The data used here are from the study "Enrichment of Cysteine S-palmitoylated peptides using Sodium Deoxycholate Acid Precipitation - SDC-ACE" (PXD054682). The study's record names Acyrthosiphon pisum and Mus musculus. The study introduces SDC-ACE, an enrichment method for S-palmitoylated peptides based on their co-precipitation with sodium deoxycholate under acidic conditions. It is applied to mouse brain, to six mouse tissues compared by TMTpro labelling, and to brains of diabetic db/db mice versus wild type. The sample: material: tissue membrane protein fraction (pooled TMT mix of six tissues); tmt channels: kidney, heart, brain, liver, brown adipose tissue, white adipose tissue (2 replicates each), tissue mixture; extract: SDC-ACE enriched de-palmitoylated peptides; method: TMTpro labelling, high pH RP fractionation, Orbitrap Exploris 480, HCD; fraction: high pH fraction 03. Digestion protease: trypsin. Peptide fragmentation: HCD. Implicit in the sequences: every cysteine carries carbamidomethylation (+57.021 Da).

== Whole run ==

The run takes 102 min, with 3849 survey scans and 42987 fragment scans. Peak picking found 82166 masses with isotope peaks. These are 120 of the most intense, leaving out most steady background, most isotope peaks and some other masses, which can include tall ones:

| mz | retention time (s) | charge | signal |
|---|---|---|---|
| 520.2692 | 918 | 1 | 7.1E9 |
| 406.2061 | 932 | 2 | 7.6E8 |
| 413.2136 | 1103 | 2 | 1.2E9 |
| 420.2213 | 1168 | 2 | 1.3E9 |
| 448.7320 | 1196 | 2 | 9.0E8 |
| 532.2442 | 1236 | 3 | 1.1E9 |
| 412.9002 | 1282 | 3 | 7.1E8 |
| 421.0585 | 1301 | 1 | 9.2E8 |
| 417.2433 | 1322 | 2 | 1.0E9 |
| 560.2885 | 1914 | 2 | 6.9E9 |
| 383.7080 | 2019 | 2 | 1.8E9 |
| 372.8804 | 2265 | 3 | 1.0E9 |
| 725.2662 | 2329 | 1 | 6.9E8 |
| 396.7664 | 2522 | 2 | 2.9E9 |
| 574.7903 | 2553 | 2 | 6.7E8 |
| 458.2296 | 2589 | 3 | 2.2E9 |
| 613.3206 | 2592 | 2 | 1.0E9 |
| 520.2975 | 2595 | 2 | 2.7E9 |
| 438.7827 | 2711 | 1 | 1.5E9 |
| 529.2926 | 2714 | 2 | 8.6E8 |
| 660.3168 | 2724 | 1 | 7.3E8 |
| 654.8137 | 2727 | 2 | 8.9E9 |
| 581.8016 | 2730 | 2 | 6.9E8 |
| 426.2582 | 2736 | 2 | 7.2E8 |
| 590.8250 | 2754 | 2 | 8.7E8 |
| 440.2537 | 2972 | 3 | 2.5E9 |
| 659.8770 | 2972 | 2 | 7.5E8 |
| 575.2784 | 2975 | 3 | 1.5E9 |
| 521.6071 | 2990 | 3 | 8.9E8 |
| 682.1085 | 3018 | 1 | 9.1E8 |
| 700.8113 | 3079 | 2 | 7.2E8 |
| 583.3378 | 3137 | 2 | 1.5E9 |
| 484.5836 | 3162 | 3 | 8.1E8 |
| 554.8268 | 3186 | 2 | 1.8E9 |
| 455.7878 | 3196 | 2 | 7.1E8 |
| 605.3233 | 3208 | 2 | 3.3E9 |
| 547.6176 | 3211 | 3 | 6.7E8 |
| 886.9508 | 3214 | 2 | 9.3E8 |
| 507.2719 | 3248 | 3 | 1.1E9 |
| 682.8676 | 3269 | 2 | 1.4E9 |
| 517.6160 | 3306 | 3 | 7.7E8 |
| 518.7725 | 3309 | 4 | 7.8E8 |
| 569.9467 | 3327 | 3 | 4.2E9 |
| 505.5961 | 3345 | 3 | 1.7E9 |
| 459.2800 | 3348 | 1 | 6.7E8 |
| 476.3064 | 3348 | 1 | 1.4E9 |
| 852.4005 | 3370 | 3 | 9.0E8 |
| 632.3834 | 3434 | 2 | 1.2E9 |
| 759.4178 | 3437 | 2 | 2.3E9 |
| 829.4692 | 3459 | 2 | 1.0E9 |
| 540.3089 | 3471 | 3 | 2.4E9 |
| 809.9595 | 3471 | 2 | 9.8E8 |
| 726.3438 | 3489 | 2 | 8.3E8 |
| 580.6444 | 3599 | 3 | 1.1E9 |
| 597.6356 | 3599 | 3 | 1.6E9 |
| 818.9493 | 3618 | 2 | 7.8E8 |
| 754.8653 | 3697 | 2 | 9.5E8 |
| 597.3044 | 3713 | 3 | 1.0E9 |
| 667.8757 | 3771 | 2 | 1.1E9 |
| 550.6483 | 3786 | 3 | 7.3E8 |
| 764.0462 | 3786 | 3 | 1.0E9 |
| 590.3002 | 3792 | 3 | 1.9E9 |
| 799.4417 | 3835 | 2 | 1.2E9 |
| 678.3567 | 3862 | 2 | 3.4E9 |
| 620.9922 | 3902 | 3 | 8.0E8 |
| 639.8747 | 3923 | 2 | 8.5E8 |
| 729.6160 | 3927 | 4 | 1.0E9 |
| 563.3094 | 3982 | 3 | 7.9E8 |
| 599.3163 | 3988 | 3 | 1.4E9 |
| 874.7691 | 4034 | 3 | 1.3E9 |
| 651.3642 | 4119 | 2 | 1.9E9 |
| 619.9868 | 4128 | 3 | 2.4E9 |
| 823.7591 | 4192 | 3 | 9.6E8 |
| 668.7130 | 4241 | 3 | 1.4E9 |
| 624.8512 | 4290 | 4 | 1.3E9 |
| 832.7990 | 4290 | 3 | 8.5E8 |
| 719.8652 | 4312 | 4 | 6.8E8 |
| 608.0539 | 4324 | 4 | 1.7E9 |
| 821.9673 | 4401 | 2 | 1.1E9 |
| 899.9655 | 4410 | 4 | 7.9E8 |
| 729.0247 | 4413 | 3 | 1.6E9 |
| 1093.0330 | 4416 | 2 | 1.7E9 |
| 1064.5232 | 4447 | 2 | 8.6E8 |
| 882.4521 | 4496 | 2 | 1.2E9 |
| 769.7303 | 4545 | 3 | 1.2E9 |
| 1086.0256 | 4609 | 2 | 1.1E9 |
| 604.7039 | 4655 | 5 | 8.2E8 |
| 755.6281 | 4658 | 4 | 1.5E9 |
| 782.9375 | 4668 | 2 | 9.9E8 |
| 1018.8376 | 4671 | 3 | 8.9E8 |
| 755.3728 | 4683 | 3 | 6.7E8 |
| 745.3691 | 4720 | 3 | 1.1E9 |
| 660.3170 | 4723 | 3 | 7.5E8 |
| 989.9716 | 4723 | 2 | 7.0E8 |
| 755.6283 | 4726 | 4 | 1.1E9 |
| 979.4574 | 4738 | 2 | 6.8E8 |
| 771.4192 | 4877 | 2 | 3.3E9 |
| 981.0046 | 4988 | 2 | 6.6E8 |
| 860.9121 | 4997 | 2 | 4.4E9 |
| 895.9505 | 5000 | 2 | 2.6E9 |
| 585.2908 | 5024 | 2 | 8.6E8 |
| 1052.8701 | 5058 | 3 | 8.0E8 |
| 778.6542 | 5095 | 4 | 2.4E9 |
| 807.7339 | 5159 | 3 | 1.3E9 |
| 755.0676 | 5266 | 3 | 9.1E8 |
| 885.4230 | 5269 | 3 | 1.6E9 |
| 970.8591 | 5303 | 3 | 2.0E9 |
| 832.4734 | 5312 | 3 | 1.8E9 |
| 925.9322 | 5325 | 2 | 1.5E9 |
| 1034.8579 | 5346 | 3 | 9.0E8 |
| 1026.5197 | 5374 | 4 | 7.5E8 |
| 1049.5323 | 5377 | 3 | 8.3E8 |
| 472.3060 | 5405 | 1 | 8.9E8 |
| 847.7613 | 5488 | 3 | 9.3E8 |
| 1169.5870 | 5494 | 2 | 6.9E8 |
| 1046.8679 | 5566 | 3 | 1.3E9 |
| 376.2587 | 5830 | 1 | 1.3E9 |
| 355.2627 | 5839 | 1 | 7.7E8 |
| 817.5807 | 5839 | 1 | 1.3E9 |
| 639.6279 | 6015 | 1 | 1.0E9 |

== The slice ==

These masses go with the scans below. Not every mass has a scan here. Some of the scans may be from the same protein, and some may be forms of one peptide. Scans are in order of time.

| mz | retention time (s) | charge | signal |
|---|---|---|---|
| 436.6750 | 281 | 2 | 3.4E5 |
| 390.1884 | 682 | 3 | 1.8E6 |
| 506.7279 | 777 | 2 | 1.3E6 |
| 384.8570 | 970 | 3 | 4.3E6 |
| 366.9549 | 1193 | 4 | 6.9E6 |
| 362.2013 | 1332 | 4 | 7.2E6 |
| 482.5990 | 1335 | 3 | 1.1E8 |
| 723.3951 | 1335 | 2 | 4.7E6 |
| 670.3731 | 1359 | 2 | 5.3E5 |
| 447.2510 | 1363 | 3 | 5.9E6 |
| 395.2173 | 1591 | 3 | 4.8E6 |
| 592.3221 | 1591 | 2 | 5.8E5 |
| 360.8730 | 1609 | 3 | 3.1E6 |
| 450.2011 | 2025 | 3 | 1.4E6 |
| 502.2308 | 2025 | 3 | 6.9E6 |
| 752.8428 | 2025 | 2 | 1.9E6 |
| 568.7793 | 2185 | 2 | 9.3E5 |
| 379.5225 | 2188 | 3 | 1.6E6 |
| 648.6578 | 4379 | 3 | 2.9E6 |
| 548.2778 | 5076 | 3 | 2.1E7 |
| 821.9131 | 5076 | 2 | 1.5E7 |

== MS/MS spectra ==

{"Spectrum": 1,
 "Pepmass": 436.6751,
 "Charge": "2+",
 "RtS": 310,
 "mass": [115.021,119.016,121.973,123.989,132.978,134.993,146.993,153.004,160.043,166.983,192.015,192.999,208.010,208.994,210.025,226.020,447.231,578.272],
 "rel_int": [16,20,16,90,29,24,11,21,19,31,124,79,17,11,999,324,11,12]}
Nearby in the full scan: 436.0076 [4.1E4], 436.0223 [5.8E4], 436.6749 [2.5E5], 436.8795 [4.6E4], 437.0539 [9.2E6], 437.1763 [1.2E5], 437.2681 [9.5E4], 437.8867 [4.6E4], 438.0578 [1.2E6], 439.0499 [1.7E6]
Fragment matches:
447.23,y(4)
578.27,y(5) +M
Top hit: M[+15.9949]M[+15.9949]MQSGR, probability 80% or M[+15.9949]MM[+15.9949]QSGR, probability 5%

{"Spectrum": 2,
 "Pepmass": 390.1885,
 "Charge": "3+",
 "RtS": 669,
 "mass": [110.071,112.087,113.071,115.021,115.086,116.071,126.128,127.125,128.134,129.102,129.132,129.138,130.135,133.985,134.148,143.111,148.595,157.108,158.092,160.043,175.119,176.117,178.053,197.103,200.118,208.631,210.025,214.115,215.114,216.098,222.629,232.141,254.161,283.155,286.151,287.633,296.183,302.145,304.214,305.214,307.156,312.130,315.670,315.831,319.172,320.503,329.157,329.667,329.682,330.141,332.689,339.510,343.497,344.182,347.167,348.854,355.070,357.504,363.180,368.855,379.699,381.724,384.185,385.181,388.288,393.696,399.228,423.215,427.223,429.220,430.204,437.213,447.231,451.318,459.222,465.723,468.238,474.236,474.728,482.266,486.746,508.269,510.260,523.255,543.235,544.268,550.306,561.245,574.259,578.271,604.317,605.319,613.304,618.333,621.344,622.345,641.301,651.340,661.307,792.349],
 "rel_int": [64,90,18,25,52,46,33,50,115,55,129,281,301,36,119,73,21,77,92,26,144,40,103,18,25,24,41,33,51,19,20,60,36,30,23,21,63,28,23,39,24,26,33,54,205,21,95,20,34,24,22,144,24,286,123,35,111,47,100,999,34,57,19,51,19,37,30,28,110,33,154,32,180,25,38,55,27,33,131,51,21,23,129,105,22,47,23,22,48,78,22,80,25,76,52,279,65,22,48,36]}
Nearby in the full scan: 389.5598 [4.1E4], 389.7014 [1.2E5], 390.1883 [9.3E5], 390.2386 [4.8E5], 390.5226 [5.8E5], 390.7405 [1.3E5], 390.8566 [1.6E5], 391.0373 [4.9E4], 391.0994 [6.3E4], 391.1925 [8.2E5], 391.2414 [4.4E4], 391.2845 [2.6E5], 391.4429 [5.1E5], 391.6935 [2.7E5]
Fragment matches:
175.12,y(1) +R
232.14,y(2) +G
319.17,y(3) +S
447.23,y(4) +Q
578.27,y(5) +M
157.11,b(2)++ +RR
222.63,b(3)++ +M
158.09,y(1)-NH3
215.11,y(2)-NH3
302.15,y(3)-NH3
429.22,y(4)-H2O
430.20,y(4)-NH3
561.25,y(5)-NH3
661.31,y(6)-CH4SO
792.35,y(7)-CH4SO
296.18,b(2)-NH3
148.60,b(2)-NH3++
427.22,b(3)-NH3
214.12,b(3)-NH3++
574.26,b(4)-NH3
287.63,b(4)-NH3++
368.86,precursor-CH4SO+++
384.19,precursor-H2O+++
112.09,immonium R-NH3
Top hit: RRMM[+15.9949]MQSGR, probability 90% or RRM[+15.9949]MMQSGR, probability 10%

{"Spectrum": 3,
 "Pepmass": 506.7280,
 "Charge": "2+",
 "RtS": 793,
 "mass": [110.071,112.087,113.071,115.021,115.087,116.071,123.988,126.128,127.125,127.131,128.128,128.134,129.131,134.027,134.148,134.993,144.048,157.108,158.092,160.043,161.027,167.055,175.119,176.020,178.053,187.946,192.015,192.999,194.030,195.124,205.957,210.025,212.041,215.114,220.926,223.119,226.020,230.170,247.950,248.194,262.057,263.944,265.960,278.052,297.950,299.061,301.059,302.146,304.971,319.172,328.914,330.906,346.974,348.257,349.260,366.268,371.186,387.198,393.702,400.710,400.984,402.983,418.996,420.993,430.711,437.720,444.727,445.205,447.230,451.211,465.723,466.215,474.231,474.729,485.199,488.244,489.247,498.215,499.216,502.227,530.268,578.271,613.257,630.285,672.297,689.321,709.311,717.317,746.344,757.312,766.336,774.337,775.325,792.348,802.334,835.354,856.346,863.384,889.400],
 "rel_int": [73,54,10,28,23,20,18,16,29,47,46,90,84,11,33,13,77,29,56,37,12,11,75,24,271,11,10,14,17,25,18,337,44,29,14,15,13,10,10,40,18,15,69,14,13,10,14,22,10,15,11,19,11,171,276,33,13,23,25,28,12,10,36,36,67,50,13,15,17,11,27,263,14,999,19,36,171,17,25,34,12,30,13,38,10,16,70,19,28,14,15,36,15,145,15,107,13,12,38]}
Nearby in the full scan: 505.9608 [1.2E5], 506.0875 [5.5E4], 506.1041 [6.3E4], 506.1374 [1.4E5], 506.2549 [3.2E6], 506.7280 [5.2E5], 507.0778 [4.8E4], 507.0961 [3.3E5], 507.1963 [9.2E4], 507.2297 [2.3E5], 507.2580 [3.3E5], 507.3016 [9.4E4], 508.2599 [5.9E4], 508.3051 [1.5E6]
Against scan 2, the neutral mass is about 156.10 Da lighter. Recurring here: that scan's y(1), y(3), y(4) and y(5).
Fragment matches:
175.12,y(1) +R
319.17,y(3) +SG
447.23,y(4) +Q
578.27,y(5) +M
709.31,y(6) +M
856.35,y(7) +M[+15.9949]
157.11,y(1)-H2O
158.09,y(1)-NH3
215.11,y(2)-NH3
302.15,y(3)-NH3
792.35,y(7)-CH4SO
371.19,b(3)-CH4SO
502.23,b(4)-CH4SO
630.29,b(5)-CH4SO
717.32,b(6)-CH4SO
774.34,b(7)-CH4SO
474.73,precursor-CH4SO++
498.22,precursor-NH3++
112.09,immonium R-NH3
Top hit: RM[+15.9949]MMQSGR, probability 85% or RMM[+15.9949]MQSGR, probability 5%

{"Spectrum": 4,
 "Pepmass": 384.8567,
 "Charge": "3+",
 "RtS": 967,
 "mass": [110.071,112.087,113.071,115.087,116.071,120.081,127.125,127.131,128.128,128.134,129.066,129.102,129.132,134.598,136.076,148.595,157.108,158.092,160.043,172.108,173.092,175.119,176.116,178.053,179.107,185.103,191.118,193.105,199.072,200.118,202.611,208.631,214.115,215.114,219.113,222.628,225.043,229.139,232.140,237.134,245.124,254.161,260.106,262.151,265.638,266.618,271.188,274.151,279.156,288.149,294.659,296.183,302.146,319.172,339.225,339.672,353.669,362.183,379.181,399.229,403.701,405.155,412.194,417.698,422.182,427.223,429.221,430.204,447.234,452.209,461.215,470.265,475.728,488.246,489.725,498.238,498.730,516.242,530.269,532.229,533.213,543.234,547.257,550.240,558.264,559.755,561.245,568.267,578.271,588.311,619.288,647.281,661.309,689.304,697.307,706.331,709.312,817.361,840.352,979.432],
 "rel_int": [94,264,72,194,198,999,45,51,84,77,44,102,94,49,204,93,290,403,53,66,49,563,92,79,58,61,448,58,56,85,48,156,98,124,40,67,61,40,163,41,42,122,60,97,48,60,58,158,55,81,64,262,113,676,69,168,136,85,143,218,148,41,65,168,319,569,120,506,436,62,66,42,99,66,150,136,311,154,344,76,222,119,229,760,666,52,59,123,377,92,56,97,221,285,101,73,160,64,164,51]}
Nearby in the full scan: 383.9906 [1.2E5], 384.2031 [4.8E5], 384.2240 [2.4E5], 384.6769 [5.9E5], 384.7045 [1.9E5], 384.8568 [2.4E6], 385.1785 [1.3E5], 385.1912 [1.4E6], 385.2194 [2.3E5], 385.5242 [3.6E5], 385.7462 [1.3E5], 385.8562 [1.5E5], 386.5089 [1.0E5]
Relative to scan 2, the neutral mass is about 16.00 Da lighter. Recurring here: scan 2's b(2)++, b(3)++, y(1), y(2), y(3), y(4) and y(5).
Fragment matches:
175.12,y(1) +R
232.14,y(2) +G
319.17,y(3) +S
447.23,y(4) +Q
578.27,y(5) +M
709.31,y(6) +M
840.35,y(7) +M
498.73,y(8)++ +R
157.11,b(2)++ +RR
222.63,b(3)++ +M
288.15,b(4)++ +M
706.33,b(5) +M
353.67,b(5)++
417.70,b(6)++ +Q
461.22,b(7)++ +S
489.73,b(8)++ +G
158.09,y(1)-NH3
215.11,y(2)-NH3
302.15,y(3)-NH3
429.22,y(4)-H2O
430.20,y(4)-NH3
561.25,y(5)-NH3
979.43,y(8)-NH3
296.18,b(2)-NH3
148.60,b(2)-NH3++
427.22,b(3)-NH3
214.12,b(3)-NH3++
558.26,b(4)-NH3
689.30,b(5)-NH3
817.36,b(6)-NH3
452.21,b(7)-H2O++
379.18,precursor-NH3+++
260.11,internal MQ
112.09,immonium R-NH3
Top hit: RRMMMQSGR, probability 99%

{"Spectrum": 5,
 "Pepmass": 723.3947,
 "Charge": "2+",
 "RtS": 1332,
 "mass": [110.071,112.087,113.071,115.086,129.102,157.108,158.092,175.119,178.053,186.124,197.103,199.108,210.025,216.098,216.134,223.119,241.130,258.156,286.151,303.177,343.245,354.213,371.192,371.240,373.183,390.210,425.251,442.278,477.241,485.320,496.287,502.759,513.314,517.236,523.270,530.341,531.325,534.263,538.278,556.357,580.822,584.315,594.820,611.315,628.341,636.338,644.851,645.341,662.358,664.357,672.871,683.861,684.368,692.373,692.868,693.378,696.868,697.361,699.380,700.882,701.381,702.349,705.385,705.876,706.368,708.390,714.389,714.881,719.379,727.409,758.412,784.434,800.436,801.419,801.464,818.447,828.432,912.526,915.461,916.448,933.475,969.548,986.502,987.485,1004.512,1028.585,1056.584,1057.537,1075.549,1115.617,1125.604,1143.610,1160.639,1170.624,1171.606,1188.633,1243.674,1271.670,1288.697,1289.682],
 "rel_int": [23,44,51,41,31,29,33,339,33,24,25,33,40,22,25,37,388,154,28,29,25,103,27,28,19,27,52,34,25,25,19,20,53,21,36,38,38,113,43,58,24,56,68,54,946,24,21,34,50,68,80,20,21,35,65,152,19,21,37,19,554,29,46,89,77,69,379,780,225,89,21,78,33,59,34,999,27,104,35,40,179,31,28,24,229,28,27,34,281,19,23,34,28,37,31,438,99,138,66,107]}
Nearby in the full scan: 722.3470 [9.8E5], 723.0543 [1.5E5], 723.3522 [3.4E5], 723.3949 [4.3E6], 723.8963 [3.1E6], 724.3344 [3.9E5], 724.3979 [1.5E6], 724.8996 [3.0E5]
Fragment matches:
175.12,y(1) +R
303.18,y(2) +Q
390.21,y(3) +S
477.24,y(4) +S
534.26,y(5) +G
662.36,y(6) +K
719.38,y(7) +G
818.45,y(8) +V
933.48,y(9) +D
1004.51,y(10) +A
502.76,y(10)++
1075.55,y(11) +A
538.28,y(11)++
1188.63,y(12) +L
594.82,y(12)++
672.87,y(13)++ +R
258.16,b(2) +TR
371.24,b(3) +L
442.28,b(4) +A
513.31,b(5) +A
628.34,b(6) +D
727.41,b(7) +V
784.43,b(8) +G
912.53,b(9) +K
969.55,b(10) +G
1056.58,b(11) +S
1143.61,b(12) +S
1271.67,b(13) +Q
636.34,b(13)++
157.11,y(1)-H2O
158.09,y(1)-NH3
286.15,y(2)-NH3
373.18,y(3)-NH3
517.24,y(5)-NH3
702.35,y(7)-NH3
800.44,y(8)-H2O
801.42,y(8)-NH3
915.46,y(9)-H2O
916.45,y(9)-NH3
986.50,y(10)-H2O
987.49,y(10)-NH3
1057.54,y(11)-H2O
1170.62,y(12)-H2O
1171.61,y(12)-NH3
664.36,y(13)-NH3++
241.13,b(2)-NH3
354.21,b(3)-NH3
425.25,b(4)-NH3
496.29,b(5)-NH3
611.32,b(6)-NH3
1125.60,b(12)-H2O
343.25,a(3)
485.32,a(5)
1028.59,a(11)
1115.62,a(12)
1243.67,a(13)
714.39,precursor-H2O++
714.88,precursor-NH3++
186.12,internal GK
216.10,internal SQ
371.19,internal LAAD
112.09,immonium R-NH3
Top hit: TRLAADVGKGSSQR, probability 99%

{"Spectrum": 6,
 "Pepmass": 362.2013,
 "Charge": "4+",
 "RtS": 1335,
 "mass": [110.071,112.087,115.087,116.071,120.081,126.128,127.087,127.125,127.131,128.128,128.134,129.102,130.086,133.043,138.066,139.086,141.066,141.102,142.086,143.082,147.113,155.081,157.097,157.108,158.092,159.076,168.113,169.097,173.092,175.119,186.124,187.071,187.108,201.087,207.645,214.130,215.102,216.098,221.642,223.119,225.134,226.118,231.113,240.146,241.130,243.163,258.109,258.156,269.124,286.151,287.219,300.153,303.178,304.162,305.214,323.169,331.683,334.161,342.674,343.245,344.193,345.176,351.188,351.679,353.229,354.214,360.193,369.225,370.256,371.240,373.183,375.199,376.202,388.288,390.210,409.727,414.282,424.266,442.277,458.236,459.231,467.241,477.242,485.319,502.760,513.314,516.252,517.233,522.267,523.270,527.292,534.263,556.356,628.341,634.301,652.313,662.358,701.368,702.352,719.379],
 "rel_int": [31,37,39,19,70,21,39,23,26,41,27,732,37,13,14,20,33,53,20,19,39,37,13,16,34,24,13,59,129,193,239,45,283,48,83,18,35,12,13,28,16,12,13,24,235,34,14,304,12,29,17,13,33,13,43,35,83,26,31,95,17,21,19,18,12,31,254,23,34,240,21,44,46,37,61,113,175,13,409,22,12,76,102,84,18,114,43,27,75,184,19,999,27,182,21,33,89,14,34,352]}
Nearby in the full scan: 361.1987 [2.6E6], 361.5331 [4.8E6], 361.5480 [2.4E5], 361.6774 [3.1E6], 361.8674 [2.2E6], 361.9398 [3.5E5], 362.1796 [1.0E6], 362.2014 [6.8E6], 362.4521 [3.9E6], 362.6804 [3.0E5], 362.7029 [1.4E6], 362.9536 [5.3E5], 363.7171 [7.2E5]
Same neutral mass as scan 5, at another charge and at about the same time. The peaks in common include that scan's y(1), y(2), y(3), y(4), y(5), y(6), y(7) and y(10)++.
Fragment matches:
175.12,y(1) +R
303.18,y(2) +Q
390.21,y(3) +S
477.24,y(4) +S
534.26,y(5) +G
662.36,y(6) +K
331.68,y(6)++
719.38,y(7) +G
360.19,y(7)++
409.73,y(8)++ +V
467.24,y(9)++ +D
502.76,y(10)++ +A
258.16,b(2) +TR
371.24,b(3) +L
186.12,b(3)++
442.28,b(4) +A
221.64,b(4)++
513.31,b(5) +A
628.34,b(6) +D
157.11,y(1)-H2O
158.09,y(1)-NH3
286.15,y(2)-NH3
373.18,y(3)-NH3
459.23,y(4)-H2O
516.25,y(5)-H2O
517.23,y(5)-NH3
323.17,y(6)-NH3++
701.37,y(7)-H2O
702.35,y(7)-NH3
351.19,y(7)-H2O++
351.68,y(7)-NH3++
458.24,y(9)-H2O++
240.15,b(2)-H2O
241.13,b(2)-NH3
353.23,b(3)-H2O
354.21,b(3)-NH3
424.27,b(4)-H2O
343.25,a(3)
414.28,a(4)
485.32,a(5)
115.09,internal AA-CO
129.10,internal VG-CO
143.08,internal AA
157.10,internal VG
159.08,internal AD-CO
187.07,internal AD
187.11,internal DV-CO
215.10,internal DV
216.10,internal SQ
258.11,internal AAD
112.09,immonium R-NH3
Top hit: TRLAADVGKGSSQR, probability 99%

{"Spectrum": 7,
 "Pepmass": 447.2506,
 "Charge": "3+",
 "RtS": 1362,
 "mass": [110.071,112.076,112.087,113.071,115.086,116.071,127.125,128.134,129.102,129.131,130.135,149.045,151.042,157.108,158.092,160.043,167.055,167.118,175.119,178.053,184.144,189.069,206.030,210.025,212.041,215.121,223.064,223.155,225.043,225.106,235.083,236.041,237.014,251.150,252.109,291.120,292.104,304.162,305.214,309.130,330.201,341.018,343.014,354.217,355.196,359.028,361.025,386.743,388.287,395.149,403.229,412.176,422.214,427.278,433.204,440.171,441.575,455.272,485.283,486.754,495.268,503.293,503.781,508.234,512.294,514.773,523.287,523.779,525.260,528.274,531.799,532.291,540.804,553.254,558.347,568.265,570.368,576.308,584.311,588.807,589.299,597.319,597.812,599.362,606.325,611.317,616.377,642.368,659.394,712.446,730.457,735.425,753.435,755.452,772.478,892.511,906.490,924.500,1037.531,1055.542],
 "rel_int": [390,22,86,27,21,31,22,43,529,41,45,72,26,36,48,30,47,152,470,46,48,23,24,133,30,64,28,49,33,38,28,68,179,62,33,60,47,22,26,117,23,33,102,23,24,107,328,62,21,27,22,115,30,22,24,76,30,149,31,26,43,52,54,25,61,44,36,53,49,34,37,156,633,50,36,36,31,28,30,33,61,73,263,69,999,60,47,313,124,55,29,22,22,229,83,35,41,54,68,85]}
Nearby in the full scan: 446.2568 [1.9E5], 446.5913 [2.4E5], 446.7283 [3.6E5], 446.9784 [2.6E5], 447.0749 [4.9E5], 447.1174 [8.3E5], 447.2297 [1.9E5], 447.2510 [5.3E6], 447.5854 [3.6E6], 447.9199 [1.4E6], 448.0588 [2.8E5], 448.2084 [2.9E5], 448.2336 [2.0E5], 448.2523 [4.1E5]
Fragment matches:
175.12,y(1) +R
558.35,y(4) +NLR
659.39,y(5) +T
330.20,y(5)++
772.48,y(6) +L
386.74,y(6)++
455.27,y(7)++ +H
512.29,y(8)++ +N
540.80,y(9)++ +G
606.33,y(10)++ +M
568.27,b(5)
157.11,y(1)-H2O
158.09,y(1)-NH3
427.28,y(3)-NH3
642.37,y(5)-NH3
755.45,y(6)-NH3
892.51,y(7)-NH3
503.29,y(8)-H2O++
503.78,y(8)-NH3++
531.80,y(9)-H2O++
532.29,y(9)-NH3++
597.32,y(10)-H2O++
597.81,y(10)-NH3++
441.58,precursor-NH3+++
189.07,internal MG
223.16,internal HL-CO
251.15,internal HL
252.11,internal NH
309.13,internal GNH
422.21,internal GNHL
440.17,internal MGNH
485.28,internal TNLR
110.07,immonium H
112.09,immonium R-NH3
Top hit: KMGNHLTNLRR, probability 99%

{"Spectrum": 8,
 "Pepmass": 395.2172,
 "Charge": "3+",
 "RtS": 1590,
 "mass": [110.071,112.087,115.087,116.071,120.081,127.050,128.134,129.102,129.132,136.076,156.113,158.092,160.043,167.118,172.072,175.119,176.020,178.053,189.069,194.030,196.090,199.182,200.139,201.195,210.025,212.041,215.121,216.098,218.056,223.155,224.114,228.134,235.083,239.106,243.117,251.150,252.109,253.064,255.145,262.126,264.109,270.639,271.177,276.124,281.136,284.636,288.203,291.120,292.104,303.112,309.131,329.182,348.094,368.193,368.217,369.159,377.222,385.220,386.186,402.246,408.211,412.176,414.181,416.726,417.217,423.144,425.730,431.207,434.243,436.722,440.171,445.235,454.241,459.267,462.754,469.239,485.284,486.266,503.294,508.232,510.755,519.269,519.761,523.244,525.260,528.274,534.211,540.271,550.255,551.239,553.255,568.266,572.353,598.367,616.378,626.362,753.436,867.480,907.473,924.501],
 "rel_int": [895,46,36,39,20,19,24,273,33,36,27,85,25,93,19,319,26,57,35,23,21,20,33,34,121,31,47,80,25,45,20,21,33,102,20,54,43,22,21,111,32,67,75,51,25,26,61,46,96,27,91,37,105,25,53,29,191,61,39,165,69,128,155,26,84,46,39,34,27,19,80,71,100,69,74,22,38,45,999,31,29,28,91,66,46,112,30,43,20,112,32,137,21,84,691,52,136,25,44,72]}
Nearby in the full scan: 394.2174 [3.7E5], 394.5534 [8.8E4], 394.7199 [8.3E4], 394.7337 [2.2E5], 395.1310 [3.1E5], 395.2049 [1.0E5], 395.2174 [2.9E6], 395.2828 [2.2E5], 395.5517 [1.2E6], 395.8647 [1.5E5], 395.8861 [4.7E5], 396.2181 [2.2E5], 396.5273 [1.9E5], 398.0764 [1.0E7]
Against scan 7, this peptide measures about 156.10 Da lighter. Recurring here: that scan's b(5) and y(1). Shifted by that mass, divided by the ion's charge: scan 7's y(4) to 402.25 (y(3) here), y(5) to 503.29 (y(4) here), y(6) to 616.38 (y(5) here), y(7)++ to 377.22 (y(6)++ here), y(8)++ to 434.24 (y(7)++ here).
Fragment matches:
175.12,y(1) +R
288.20,y(2) +L
402.25,y(3) +N
503.29,y(4) +T
616.38,y(5) +L
753.44,y(6) +H
377.22,y(6)++
867.48,y(7) +N
434.24,y(7)++
924.50,y(8) +G
462.75,y(8)++
528.27,y(9)++ +M
431.21,b(4)
568.27,b(5) +H
284.64,b(5)++
158.09,y(1)-NH3
271.18,y(2)-NH3
385.22,y(3)-NH3
485.28,y(4)-H2O
486.27,y(4)-NH3
598.37,y(5)-H2O
368.22,y(6)-H2O++
425.73,y(7)-NH3++
907.47,y(8)-NH3
454.24,y(8)-NH3++
519.27,y(9)-H2O++
519.76,y(9)-NH3++
243.12,b(2)-NH3
414.18,b(4)-NH3
550.26,b(5)-H2O
551.24,b(5)-NH3
276.12,b(5)-NH3++
540.27,a(5)
172.07,internal GN
189.07,internal MG
200.14,internal NL-CO
216.10,internal TN
223.16,internal HL-CO
224.11,internal NH-CO
228.13,internal NL
251.15,internal HL
252.11,internal NH
303.11,internal MGN
309.13,internal GNH
329.18,internal LTN
440.17,internal MGNH
110.07,immonium H
112.09,immonium R-NH3
Top hit: KMGNHLTNLR, probability 99%

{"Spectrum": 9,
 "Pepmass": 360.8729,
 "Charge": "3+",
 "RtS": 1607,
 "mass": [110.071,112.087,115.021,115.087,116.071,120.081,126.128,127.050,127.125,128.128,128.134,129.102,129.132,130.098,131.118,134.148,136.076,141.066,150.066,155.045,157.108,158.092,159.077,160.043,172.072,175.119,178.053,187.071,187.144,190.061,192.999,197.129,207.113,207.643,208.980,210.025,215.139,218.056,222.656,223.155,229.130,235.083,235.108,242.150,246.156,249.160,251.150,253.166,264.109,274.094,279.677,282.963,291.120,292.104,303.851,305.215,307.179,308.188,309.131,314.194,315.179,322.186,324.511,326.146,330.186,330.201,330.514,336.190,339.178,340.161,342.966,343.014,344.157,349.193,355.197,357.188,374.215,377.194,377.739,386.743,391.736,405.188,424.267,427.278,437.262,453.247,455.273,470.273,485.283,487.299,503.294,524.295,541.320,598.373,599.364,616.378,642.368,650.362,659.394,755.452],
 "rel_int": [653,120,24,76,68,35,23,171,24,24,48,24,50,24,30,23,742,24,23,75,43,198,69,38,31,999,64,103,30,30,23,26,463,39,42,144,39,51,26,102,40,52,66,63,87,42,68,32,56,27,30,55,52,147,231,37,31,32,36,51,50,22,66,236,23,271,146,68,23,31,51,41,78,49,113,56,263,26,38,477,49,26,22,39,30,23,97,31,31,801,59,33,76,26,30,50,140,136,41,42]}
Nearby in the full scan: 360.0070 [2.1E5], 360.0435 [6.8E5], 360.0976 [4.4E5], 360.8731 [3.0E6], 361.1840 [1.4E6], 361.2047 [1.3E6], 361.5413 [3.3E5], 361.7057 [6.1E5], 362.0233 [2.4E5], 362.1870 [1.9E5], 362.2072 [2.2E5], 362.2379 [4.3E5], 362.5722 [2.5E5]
Relative to scan 7, this peptide measures about 259.13 Da lighter. Shared peaks include scan 7's y(1), y(5), y(5)++, y(6)++ and y(7)++. Moved by the same mass: scan 7's b(5) to 309.13 (b(3) here).
Fragment matches:
175.12,y(1) +R
222.66,y(3)++ +LR
279.68,y(4)++ +N
659.39,y(5) +T
330.20,y(5)++
386.74,y(6)++ +L
455.27,y(7)++ +H
303.85,y(7)+++
172.07,b(2) +GN
309.13,b(3) +H
157.11,y(1)-H2O
158.09,y(1)-NH3
314.19,y(2)-NH3
427.28,y(3)-NH3
541.32,y(4)-NH3
642.37,y(5)-NH3
755.45,y(6)-NH3
377.74,y(6)-H2O++
503.29,y(8)-H2O++
155.05,b(2)-NH3
291.12,b(3)-H2O
292.10,b(3)-NH3
405.19,b(4)-NH3
355.20,precursor-NH3+++
485.28,internal TNLR
110.07,immonium H
112.09,immonium R-NH3
Top hit: GNHLTNLRR, probability 99%

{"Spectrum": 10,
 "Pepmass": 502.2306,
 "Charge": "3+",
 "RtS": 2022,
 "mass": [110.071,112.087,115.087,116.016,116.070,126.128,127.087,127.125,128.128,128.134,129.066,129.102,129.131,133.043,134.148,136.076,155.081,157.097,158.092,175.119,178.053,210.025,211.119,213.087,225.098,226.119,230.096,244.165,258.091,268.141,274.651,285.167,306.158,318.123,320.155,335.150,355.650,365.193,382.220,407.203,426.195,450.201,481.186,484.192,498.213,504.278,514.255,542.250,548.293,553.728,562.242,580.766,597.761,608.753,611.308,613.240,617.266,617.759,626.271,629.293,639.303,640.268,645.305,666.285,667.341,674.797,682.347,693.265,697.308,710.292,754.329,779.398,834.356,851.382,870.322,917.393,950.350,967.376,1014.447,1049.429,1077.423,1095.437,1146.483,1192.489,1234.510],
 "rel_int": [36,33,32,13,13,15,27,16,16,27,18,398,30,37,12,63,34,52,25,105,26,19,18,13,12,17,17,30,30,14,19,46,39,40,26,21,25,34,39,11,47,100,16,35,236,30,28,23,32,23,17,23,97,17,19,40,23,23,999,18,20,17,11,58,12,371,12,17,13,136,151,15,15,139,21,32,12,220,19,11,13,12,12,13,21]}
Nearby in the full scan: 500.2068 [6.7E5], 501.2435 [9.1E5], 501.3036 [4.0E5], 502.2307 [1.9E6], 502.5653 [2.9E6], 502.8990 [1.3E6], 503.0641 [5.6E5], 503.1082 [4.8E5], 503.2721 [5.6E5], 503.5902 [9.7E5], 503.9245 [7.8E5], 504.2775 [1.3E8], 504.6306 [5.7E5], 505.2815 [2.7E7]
Fragment matches:
175.12,y(1) +R
335.15,y(2) +C
498.21,y(3) +Y
613.24,y(4) +D
710.29,y(5) +P
355.65,y(5)++
870.32,y(6) +C
967.38,y(7) +P
484.19,y(7)++
562.24,y(8)++ +R
597.76,y(9)++ +A
626.27,y(10)++ +G
674.80,y(11)++ +P
450.20,y(11)+++
157.10,b(2) +GV
158.09,y(1)-NH3
318.12,y(2)-NH3
481.19,y(3)-NH3
693.27,y(5)-NH3
950.35,y(7)-NH3
553.73,y(8)-NH3++
1234.51,y(10)-NH3
617.27,y(10)-H2O++
617.76,y(10)-NH3++
666.29,y(11)-NH3++
129.10,a(2)
127.09,internal PG-CO
129.07,internal GA
155.08,internal PG
213.09,internal PD
226.12,internal PGA
230.10,internal PC-CO
258.09,internal PC
285.17,internal GAR
382.22,internal PGAR
639.30,internal PGARPC
112.09,immonium R-NH3
133.04,immonium C(cam)
136.08,immonium Y
Top hit: GVPGARPCPDYCR, probability 99%

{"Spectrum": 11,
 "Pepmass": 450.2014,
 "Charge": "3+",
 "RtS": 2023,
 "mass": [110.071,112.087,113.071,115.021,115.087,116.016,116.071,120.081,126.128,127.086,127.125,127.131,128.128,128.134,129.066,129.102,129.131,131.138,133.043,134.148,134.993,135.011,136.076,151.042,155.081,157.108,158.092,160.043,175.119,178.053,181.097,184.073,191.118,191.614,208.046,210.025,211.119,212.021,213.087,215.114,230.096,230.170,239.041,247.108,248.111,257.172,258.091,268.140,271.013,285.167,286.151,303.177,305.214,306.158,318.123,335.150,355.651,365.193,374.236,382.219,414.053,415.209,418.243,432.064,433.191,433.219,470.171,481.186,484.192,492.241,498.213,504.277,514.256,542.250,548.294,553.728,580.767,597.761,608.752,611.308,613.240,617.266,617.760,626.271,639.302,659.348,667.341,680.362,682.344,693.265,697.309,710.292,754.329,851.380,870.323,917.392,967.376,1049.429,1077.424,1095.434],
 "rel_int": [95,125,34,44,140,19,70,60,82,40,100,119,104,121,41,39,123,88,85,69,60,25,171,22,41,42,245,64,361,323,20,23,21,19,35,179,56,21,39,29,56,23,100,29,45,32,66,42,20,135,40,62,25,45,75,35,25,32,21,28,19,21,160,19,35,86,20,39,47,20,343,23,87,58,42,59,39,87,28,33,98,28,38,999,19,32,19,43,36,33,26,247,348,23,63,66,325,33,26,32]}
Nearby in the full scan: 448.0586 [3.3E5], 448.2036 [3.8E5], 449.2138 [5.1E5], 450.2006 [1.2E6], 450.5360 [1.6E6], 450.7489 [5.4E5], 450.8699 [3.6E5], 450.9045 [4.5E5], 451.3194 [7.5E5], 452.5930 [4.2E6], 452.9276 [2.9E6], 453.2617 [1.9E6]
Relative to scan 10, the neutral mass is about 156.09 Da lighter. The two peak together, so the shorter may have broken off the longer in the ion source. Shared peaks include that scan's y(4), y(5), y(5)++, y(6), y(7), y(7)++, y(9)++ and y(10)++.
Fragment matches:
175.12,y(1) +R
335.15,y(2) +C
498.21,y(3) +Y
613.24,y(4) +D
710.29,y(5) +P
355.65,y(5)++
870.32,y(6) +C
967.38,y(7) +P
484.19,y(7)++
597.76,y(9)++ +AR
626.27,y(10)++ +G
155.08,b(2) +PG
382.22,b(4) +AR
191.61,b(4)++
639.30,b(6) +PC
851.38,b(8) +PD
157.11,y(1)-H2O
158.09,y(1)-NH3
318.12,y(2)-NH3
481.19,y(3)-NH3
693.27,y(5)-NH3
553.73,y(8)-NH3++
617.27,y(10)-H2O++
617.76,y(10)-NH3++
365.19,b(4)-NH3
127.09,a(2)
611.31,a(6)
129.07,internal GA
213.09,internal PD
230.10,internal PC-CO
258.09,internal PC
285.17,internal GAR
470.17,internal PCPD
112.09,immonium R-NH3
133.04,immonium C(cam)
136.08,immonium Y
Top hit: PGARPCPDYCR, probability 99%

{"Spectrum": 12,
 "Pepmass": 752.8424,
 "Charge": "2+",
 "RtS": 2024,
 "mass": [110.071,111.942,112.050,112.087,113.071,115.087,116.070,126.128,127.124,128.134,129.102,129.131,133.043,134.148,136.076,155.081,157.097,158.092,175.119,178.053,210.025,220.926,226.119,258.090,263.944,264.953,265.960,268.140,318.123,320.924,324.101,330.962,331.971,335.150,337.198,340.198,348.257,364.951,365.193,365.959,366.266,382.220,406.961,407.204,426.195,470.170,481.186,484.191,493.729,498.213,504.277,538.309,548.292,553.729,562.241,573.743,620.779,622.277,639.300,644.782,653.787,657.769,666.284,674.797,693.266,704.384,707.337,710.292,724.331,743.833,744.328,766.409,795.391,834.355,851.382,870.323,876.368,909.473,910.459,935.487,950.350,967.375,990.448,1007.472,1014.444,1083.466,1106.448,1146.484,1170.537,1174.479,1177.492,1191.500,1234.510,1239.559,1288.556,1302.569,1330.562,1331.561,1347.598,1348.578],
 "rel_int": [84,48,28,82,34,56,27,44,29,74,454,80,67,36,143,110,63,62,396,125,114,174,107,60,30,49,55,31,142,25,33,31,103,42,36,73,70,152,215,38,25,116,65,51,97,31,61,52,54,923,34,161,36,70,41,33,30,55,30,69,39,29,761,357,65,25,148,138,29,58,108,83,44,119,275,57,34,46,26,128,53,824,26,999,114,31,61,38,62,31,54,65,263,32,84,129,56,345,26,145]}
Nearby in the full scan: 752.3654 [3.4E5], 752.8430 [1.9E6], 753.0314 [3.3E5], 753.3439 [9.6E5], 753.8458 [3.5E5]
The same neutral mass as scan 10, at another charge and at about the same time. Shared peaks include that scan's y(2), y(3), y(5), y(6), y(7), y(7)++, y(8)++ and y(11)++.
Fragment matches:
175.12,y(1) +R
335.15,y(2) +C
498.21,y(3) +Y
710.29,y(5) +PD
870.32,y(6) +C
967.38,y(7) +P
484.19,y(7)++
562.24,y(8)++ +R
1348.58,y(11) +PGA
674.80,y(11)++
724.33,y(12)++ +V
157.10,b(2) +GV
538.31,b(6)
795.39,b(8) +PC
1007.47,b(10) +PD
1170.54,b(11) +Y
1330.56,b(12) +C
158.09,y(1)-NH3
318.12,y(2)-NH3
481.19,y(3)-NH3
693.27,y(5)-NH3
950.35,y(7)-NH3
1106.45,y(8)-NH3
553.73,y(8)-NH3++
1177.49,y(9)-NH3
1234.51,y(10)-NH3
1331.56,y(11)-NH3
666.28,y(11)-NH3++
990.45,b(10)-NH3
129.10,a(2)
1302.57,a(12)
743.83,precursor-H2O++
744.33,precursor-NH3++
155.08,internal PG
226.12,internal PGA
258.09,internal PC
324.10,internal YC
382.22,internal PGAR
470.17,internal PCPD
639.30,internal PGARPC
112.09,immonium R-NH3
133.04,immonium C(cam)
136.08,immonium Y
Top hit: GVPGARPCPDYCR, probability 99%

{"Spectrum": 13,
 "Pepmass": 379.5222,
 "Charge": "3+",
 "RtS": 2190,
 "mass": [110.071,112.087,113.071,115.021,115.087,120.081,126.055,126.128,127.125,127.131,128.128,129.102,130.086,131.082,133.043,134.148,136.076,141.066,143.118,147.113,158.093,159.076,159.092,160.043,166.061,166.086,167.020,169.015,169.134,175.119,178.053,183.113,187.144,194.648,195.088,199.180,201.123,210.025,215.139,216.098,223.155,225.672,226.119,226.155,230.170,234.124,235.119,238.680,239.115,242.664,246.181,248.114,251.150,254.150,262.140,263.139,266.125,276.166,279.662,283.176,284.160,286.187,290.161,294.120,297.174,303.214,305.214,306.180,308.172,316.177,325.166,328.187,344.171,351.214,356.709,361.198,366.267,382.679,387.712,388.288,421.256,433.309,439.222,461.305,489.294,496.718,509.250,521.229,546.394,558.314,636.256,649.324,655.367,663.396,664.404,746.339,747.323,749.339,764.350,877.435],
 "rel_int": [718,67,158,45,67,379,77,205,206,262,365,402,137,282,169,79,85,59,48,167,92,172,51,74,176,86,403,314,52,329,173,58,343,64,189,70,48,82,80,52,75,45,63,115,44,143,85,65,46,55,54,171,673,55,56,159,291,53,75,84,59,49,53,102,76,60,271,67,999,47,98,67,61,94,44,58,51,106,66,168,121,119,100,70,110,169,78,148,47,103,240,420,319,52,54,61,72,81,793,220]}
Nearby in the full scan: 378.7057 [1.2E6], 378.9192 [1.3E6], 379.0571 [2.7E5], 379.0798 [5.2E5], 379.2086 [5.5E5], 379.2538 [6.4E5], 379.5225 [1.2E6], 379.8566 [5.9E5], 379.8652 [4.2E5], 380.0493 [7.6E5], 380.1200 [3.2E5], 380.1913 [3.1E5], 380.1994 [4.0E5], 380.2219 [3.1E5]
Fragment matches:
147.11,y(1) +K
303.21,y(2) +R
489.29,y(3) +W
649.32,y(4) +C
325.17,y(4)++
764.35,y(5) +D
382.68,y(5)++
877.44,y(6) +L
439.22,y(6)++
159.08,b(2) +TG
129.10,y(1)-H2O
130.09,y(1)-NH3
286.19,y(2)-NH3
746.34,y(5)-H2O
747.32,y(5)-NH3
509.25,y(8)-H2O++
141.07,b(2)-H2O
131.08,a(2)
112.09,immonium R-NH3
133.04,immonium C(cam)
159.09,immonium W
Top hit: TGTLDCWRK, probability 99%

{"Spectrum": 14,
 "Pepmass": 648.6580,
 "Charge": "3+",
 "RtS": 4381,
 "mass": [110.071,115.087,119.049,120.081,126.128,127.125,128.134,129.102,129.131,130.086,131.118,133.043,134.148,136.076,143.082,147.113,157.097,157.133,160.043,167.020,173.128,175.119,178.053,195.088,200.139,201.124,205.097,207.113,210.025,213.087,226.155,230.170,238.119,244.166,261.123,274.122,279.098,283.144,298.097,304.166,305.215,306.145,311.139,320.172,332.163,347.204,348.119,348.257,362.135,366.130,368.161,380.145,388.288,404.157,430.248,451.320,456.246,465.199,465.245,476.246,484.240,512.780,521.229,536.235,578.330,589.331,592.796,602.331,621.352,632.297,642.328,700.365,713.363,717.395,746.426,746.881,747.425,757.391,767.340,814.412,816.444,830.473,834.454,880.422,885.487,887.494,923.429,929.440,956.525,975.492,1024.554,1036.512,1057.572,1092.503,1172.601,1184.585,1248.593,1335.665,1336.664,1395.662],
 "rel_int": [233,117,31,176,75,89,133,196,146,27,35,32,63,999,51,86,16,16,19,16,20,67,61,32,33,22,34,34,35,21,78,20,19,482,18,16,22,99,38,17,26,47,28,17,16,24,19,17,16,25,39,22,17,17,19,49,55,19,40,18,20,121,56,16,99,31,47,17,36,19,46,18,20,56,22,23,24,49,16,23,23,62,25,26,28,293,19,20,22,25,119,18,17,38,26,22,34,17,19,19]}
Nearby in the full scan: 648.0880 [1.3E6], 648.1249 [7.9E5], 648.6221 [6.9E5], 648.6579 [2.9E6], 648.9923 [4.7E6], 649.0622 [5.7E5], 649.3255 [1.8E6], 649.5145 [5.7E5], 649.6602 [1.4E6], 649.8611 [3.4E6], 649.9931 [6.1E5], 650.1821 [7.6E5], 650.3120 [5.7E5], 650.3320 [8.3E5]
Fragment matches:
147.11,y(1) +K
244.17,y(2) +P
456.25,y(4) +PD
700.37,y(6) +ML
757.39,y(7) +G
885.49,y(8) +K
956.53,y(9) +A
1057.57,y(10) +T
1172.60,y(11) +D
1335.67,y(12) +Y
143.08,b(2) +AA
306.15,b(3) +Y
129.10,y(1)-H2O
130.09,y(1)-NH3
226.16,y(2)-H2O
115.09,a(2)
304.17,internal FGV
362.14,internal YDT-H2O
368.16,internal YFG
380.15,internal YDT
430.25,internal KGML
120.08,immonium F
136.08,immonium Y
1336.66,y(12) 13C
Top hit: AAYFGVYDTAKGMLPDPK, probability 99%

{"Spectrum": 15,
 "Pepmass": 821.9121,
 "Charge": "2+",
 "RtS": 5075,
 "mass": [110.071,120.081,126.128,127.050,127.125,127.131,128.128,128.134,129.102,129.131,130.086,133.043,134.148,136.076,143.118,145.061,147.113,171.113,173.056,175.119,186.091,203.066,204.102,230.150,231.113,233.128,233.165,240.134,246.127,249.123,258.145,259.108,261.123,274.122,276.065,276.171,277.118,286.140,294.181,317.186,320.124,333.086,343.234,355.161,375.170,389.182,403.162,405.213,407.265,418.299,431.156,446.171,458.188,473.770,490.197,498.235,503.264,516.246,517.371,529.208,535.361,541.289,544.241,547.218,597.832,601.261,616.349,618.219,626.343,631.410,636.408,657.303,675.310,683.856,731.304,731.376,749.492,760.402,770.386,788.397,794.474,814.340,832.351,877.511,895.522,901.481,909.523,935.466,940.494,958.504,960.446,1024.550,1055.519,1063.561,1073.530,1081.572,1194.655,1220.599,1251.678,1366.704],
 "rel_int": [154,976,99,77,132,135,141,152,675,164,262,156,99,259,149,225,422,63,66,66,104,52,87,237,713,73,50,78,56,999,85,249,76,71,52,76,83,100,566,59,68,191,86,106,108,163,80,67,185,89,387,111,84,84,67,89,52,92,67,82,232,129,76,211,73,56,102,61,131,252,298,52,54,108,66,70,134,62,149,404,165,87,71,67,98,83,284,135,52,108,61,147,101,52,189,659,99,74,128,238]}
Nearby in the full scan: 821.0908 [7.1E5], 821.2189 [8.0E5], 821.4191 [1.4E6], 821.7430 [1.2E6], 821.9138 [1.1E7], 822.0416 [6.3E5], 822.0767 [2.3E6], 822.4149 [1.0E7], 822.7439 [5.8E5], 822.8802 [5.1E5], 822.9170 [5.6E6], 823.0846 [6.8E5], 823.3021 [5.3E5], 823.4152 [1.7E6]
Fragment matches:
147.11,y(1) +K
294.18,y(2) +F
407.27,y(3) +I
535.36,y(4) +K
636.41,y(5) +T
749.49,y(6) +L
909.52,y(7) +C
1024.55,y(8) +D
1081.57,y(9) +G
541.29,y(9)++
1194.66,y(10) +L
597.83,y(10)++
1251.68,y(11) +G
626.34,y(11)++
1366.70,y(12) +N[+0.9840]
683.86,y(12)++
277.12,b(2) +EF
129.10,y(1)-H2O
130.09,y(1)-NH3
276.17,y(2)-H2O
1063.56,y(9)-H2O
259.11,b(2)-H2O
431.16,b(4)-H2O
544.24,b(5)-H2O
601.26,b(6)-H2O
249.12,a(2)
143.12,internal GL-CO
145.06,internal N[+0.9840]G-CO
171.11,internal GL
173.06,internal N[+0.9840]G
230.15,internal TK
246.13,internal CL-CO
274.12,internal CL
276.07,internal DC
286.14,internal N[+0.9840]GL
320.12,internal FN[+0.9840]G
333.09,internal GDC
343.23,internal LTK
375.17,internal CLT
446.17,internal LGDC
490.20,internal DCLT
503.26,internal CLTK
120.08,immonium F
133.04,immonium C(cam)
Top hit: EFN[+0.9840]GLGDCLTKIFK, probability 90%

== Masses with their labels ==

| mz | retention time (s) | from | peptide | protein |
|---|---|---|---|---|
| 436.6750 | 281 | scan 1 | M[+15.9949]M[+15.9949]MQSGR (site uncertain) | Slc25a4 (or a close relative) |
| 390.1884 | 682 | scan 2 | RRMM[+15.9949]MQSGR (site uncertain) | Slc25a4 (or a close relative) |
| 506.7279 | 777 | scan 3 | RM[+15.9949]MMQSGR (site uncertain) | Slc25a4 (or a close relative) |
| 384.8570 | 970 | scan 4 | RRMMMQSGR | Slc25a4 (or a close relative) |
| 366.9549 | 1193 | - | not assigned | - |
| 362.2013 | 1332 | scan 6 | TRLAADVGKGSSQR | Slc25a4 |
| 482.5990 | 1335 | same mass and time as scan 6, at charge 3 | TRLAADVGKGSSQR | Slc25a4 |
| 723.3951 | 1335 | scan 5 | TRLAADVGKGSSQR | Slc25a4 |
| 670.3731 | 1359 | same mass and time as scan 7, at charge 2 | KMGNHLTNLRR | Ftl1 |
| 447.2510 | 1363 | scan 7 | KMGNHLTNLRR | Ftl1 |
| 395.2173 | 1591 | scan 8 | KMGNHLTNLR | Ftl1 |
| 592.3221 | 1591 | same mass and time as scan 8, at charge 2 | KMGNHLTNLR | Ftl1 |
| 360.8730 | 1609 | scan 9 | GNHLTNLRR | Ftl1 |
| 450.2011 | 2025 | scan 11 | PGARPCPDYCR | Gpc1 |
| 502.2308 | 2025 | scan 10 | GVPGARPCPDYCR | Gpc1 |
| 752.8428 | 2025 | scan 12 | GVPGARPCPDYCR | Gpc1 |
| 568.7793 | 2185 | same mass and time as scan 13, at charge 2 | TGTLDCWRK | Slc25a4 (or a close relative) |
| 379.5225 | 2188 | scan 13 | TGTLDCWRK | Slc25a4 (or a close relative) |
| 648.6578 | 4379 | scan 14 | AAYFGVYDTAKGMLPDPK | Slc25a4 |
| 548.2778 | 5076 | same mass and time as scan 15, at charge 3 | EFN[+0.9840]GLGDCLTKIFK | Slc25a4 |
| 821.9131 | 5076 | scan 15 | EFN[+0.9840]GLGDCLTKIFK | Slc25a4 |

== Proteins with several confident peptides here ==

- Scans 1, 2, 3, 4, 5, 6, 13, 14 and 15: 7 peptides of ADP/ATP translocase 1 (Slc25a4, P48962). These scans cover residues 139-166, 189-206, 236-244 and 252-260 of its 298 residues. 4 of the peptides could also come from a close relative.
- Scans 7, 8 and 9: 3 peptides of Ferritin light chain 1 (Ftl1, P29391). These scans cover residues 144-154 of its 183 residues.
- Scans 10, 11 and 12: 2 peptides of Glypican-1 (Gpc1, Q9QZF2). These scans cover residues 260-272 of its 557 residues.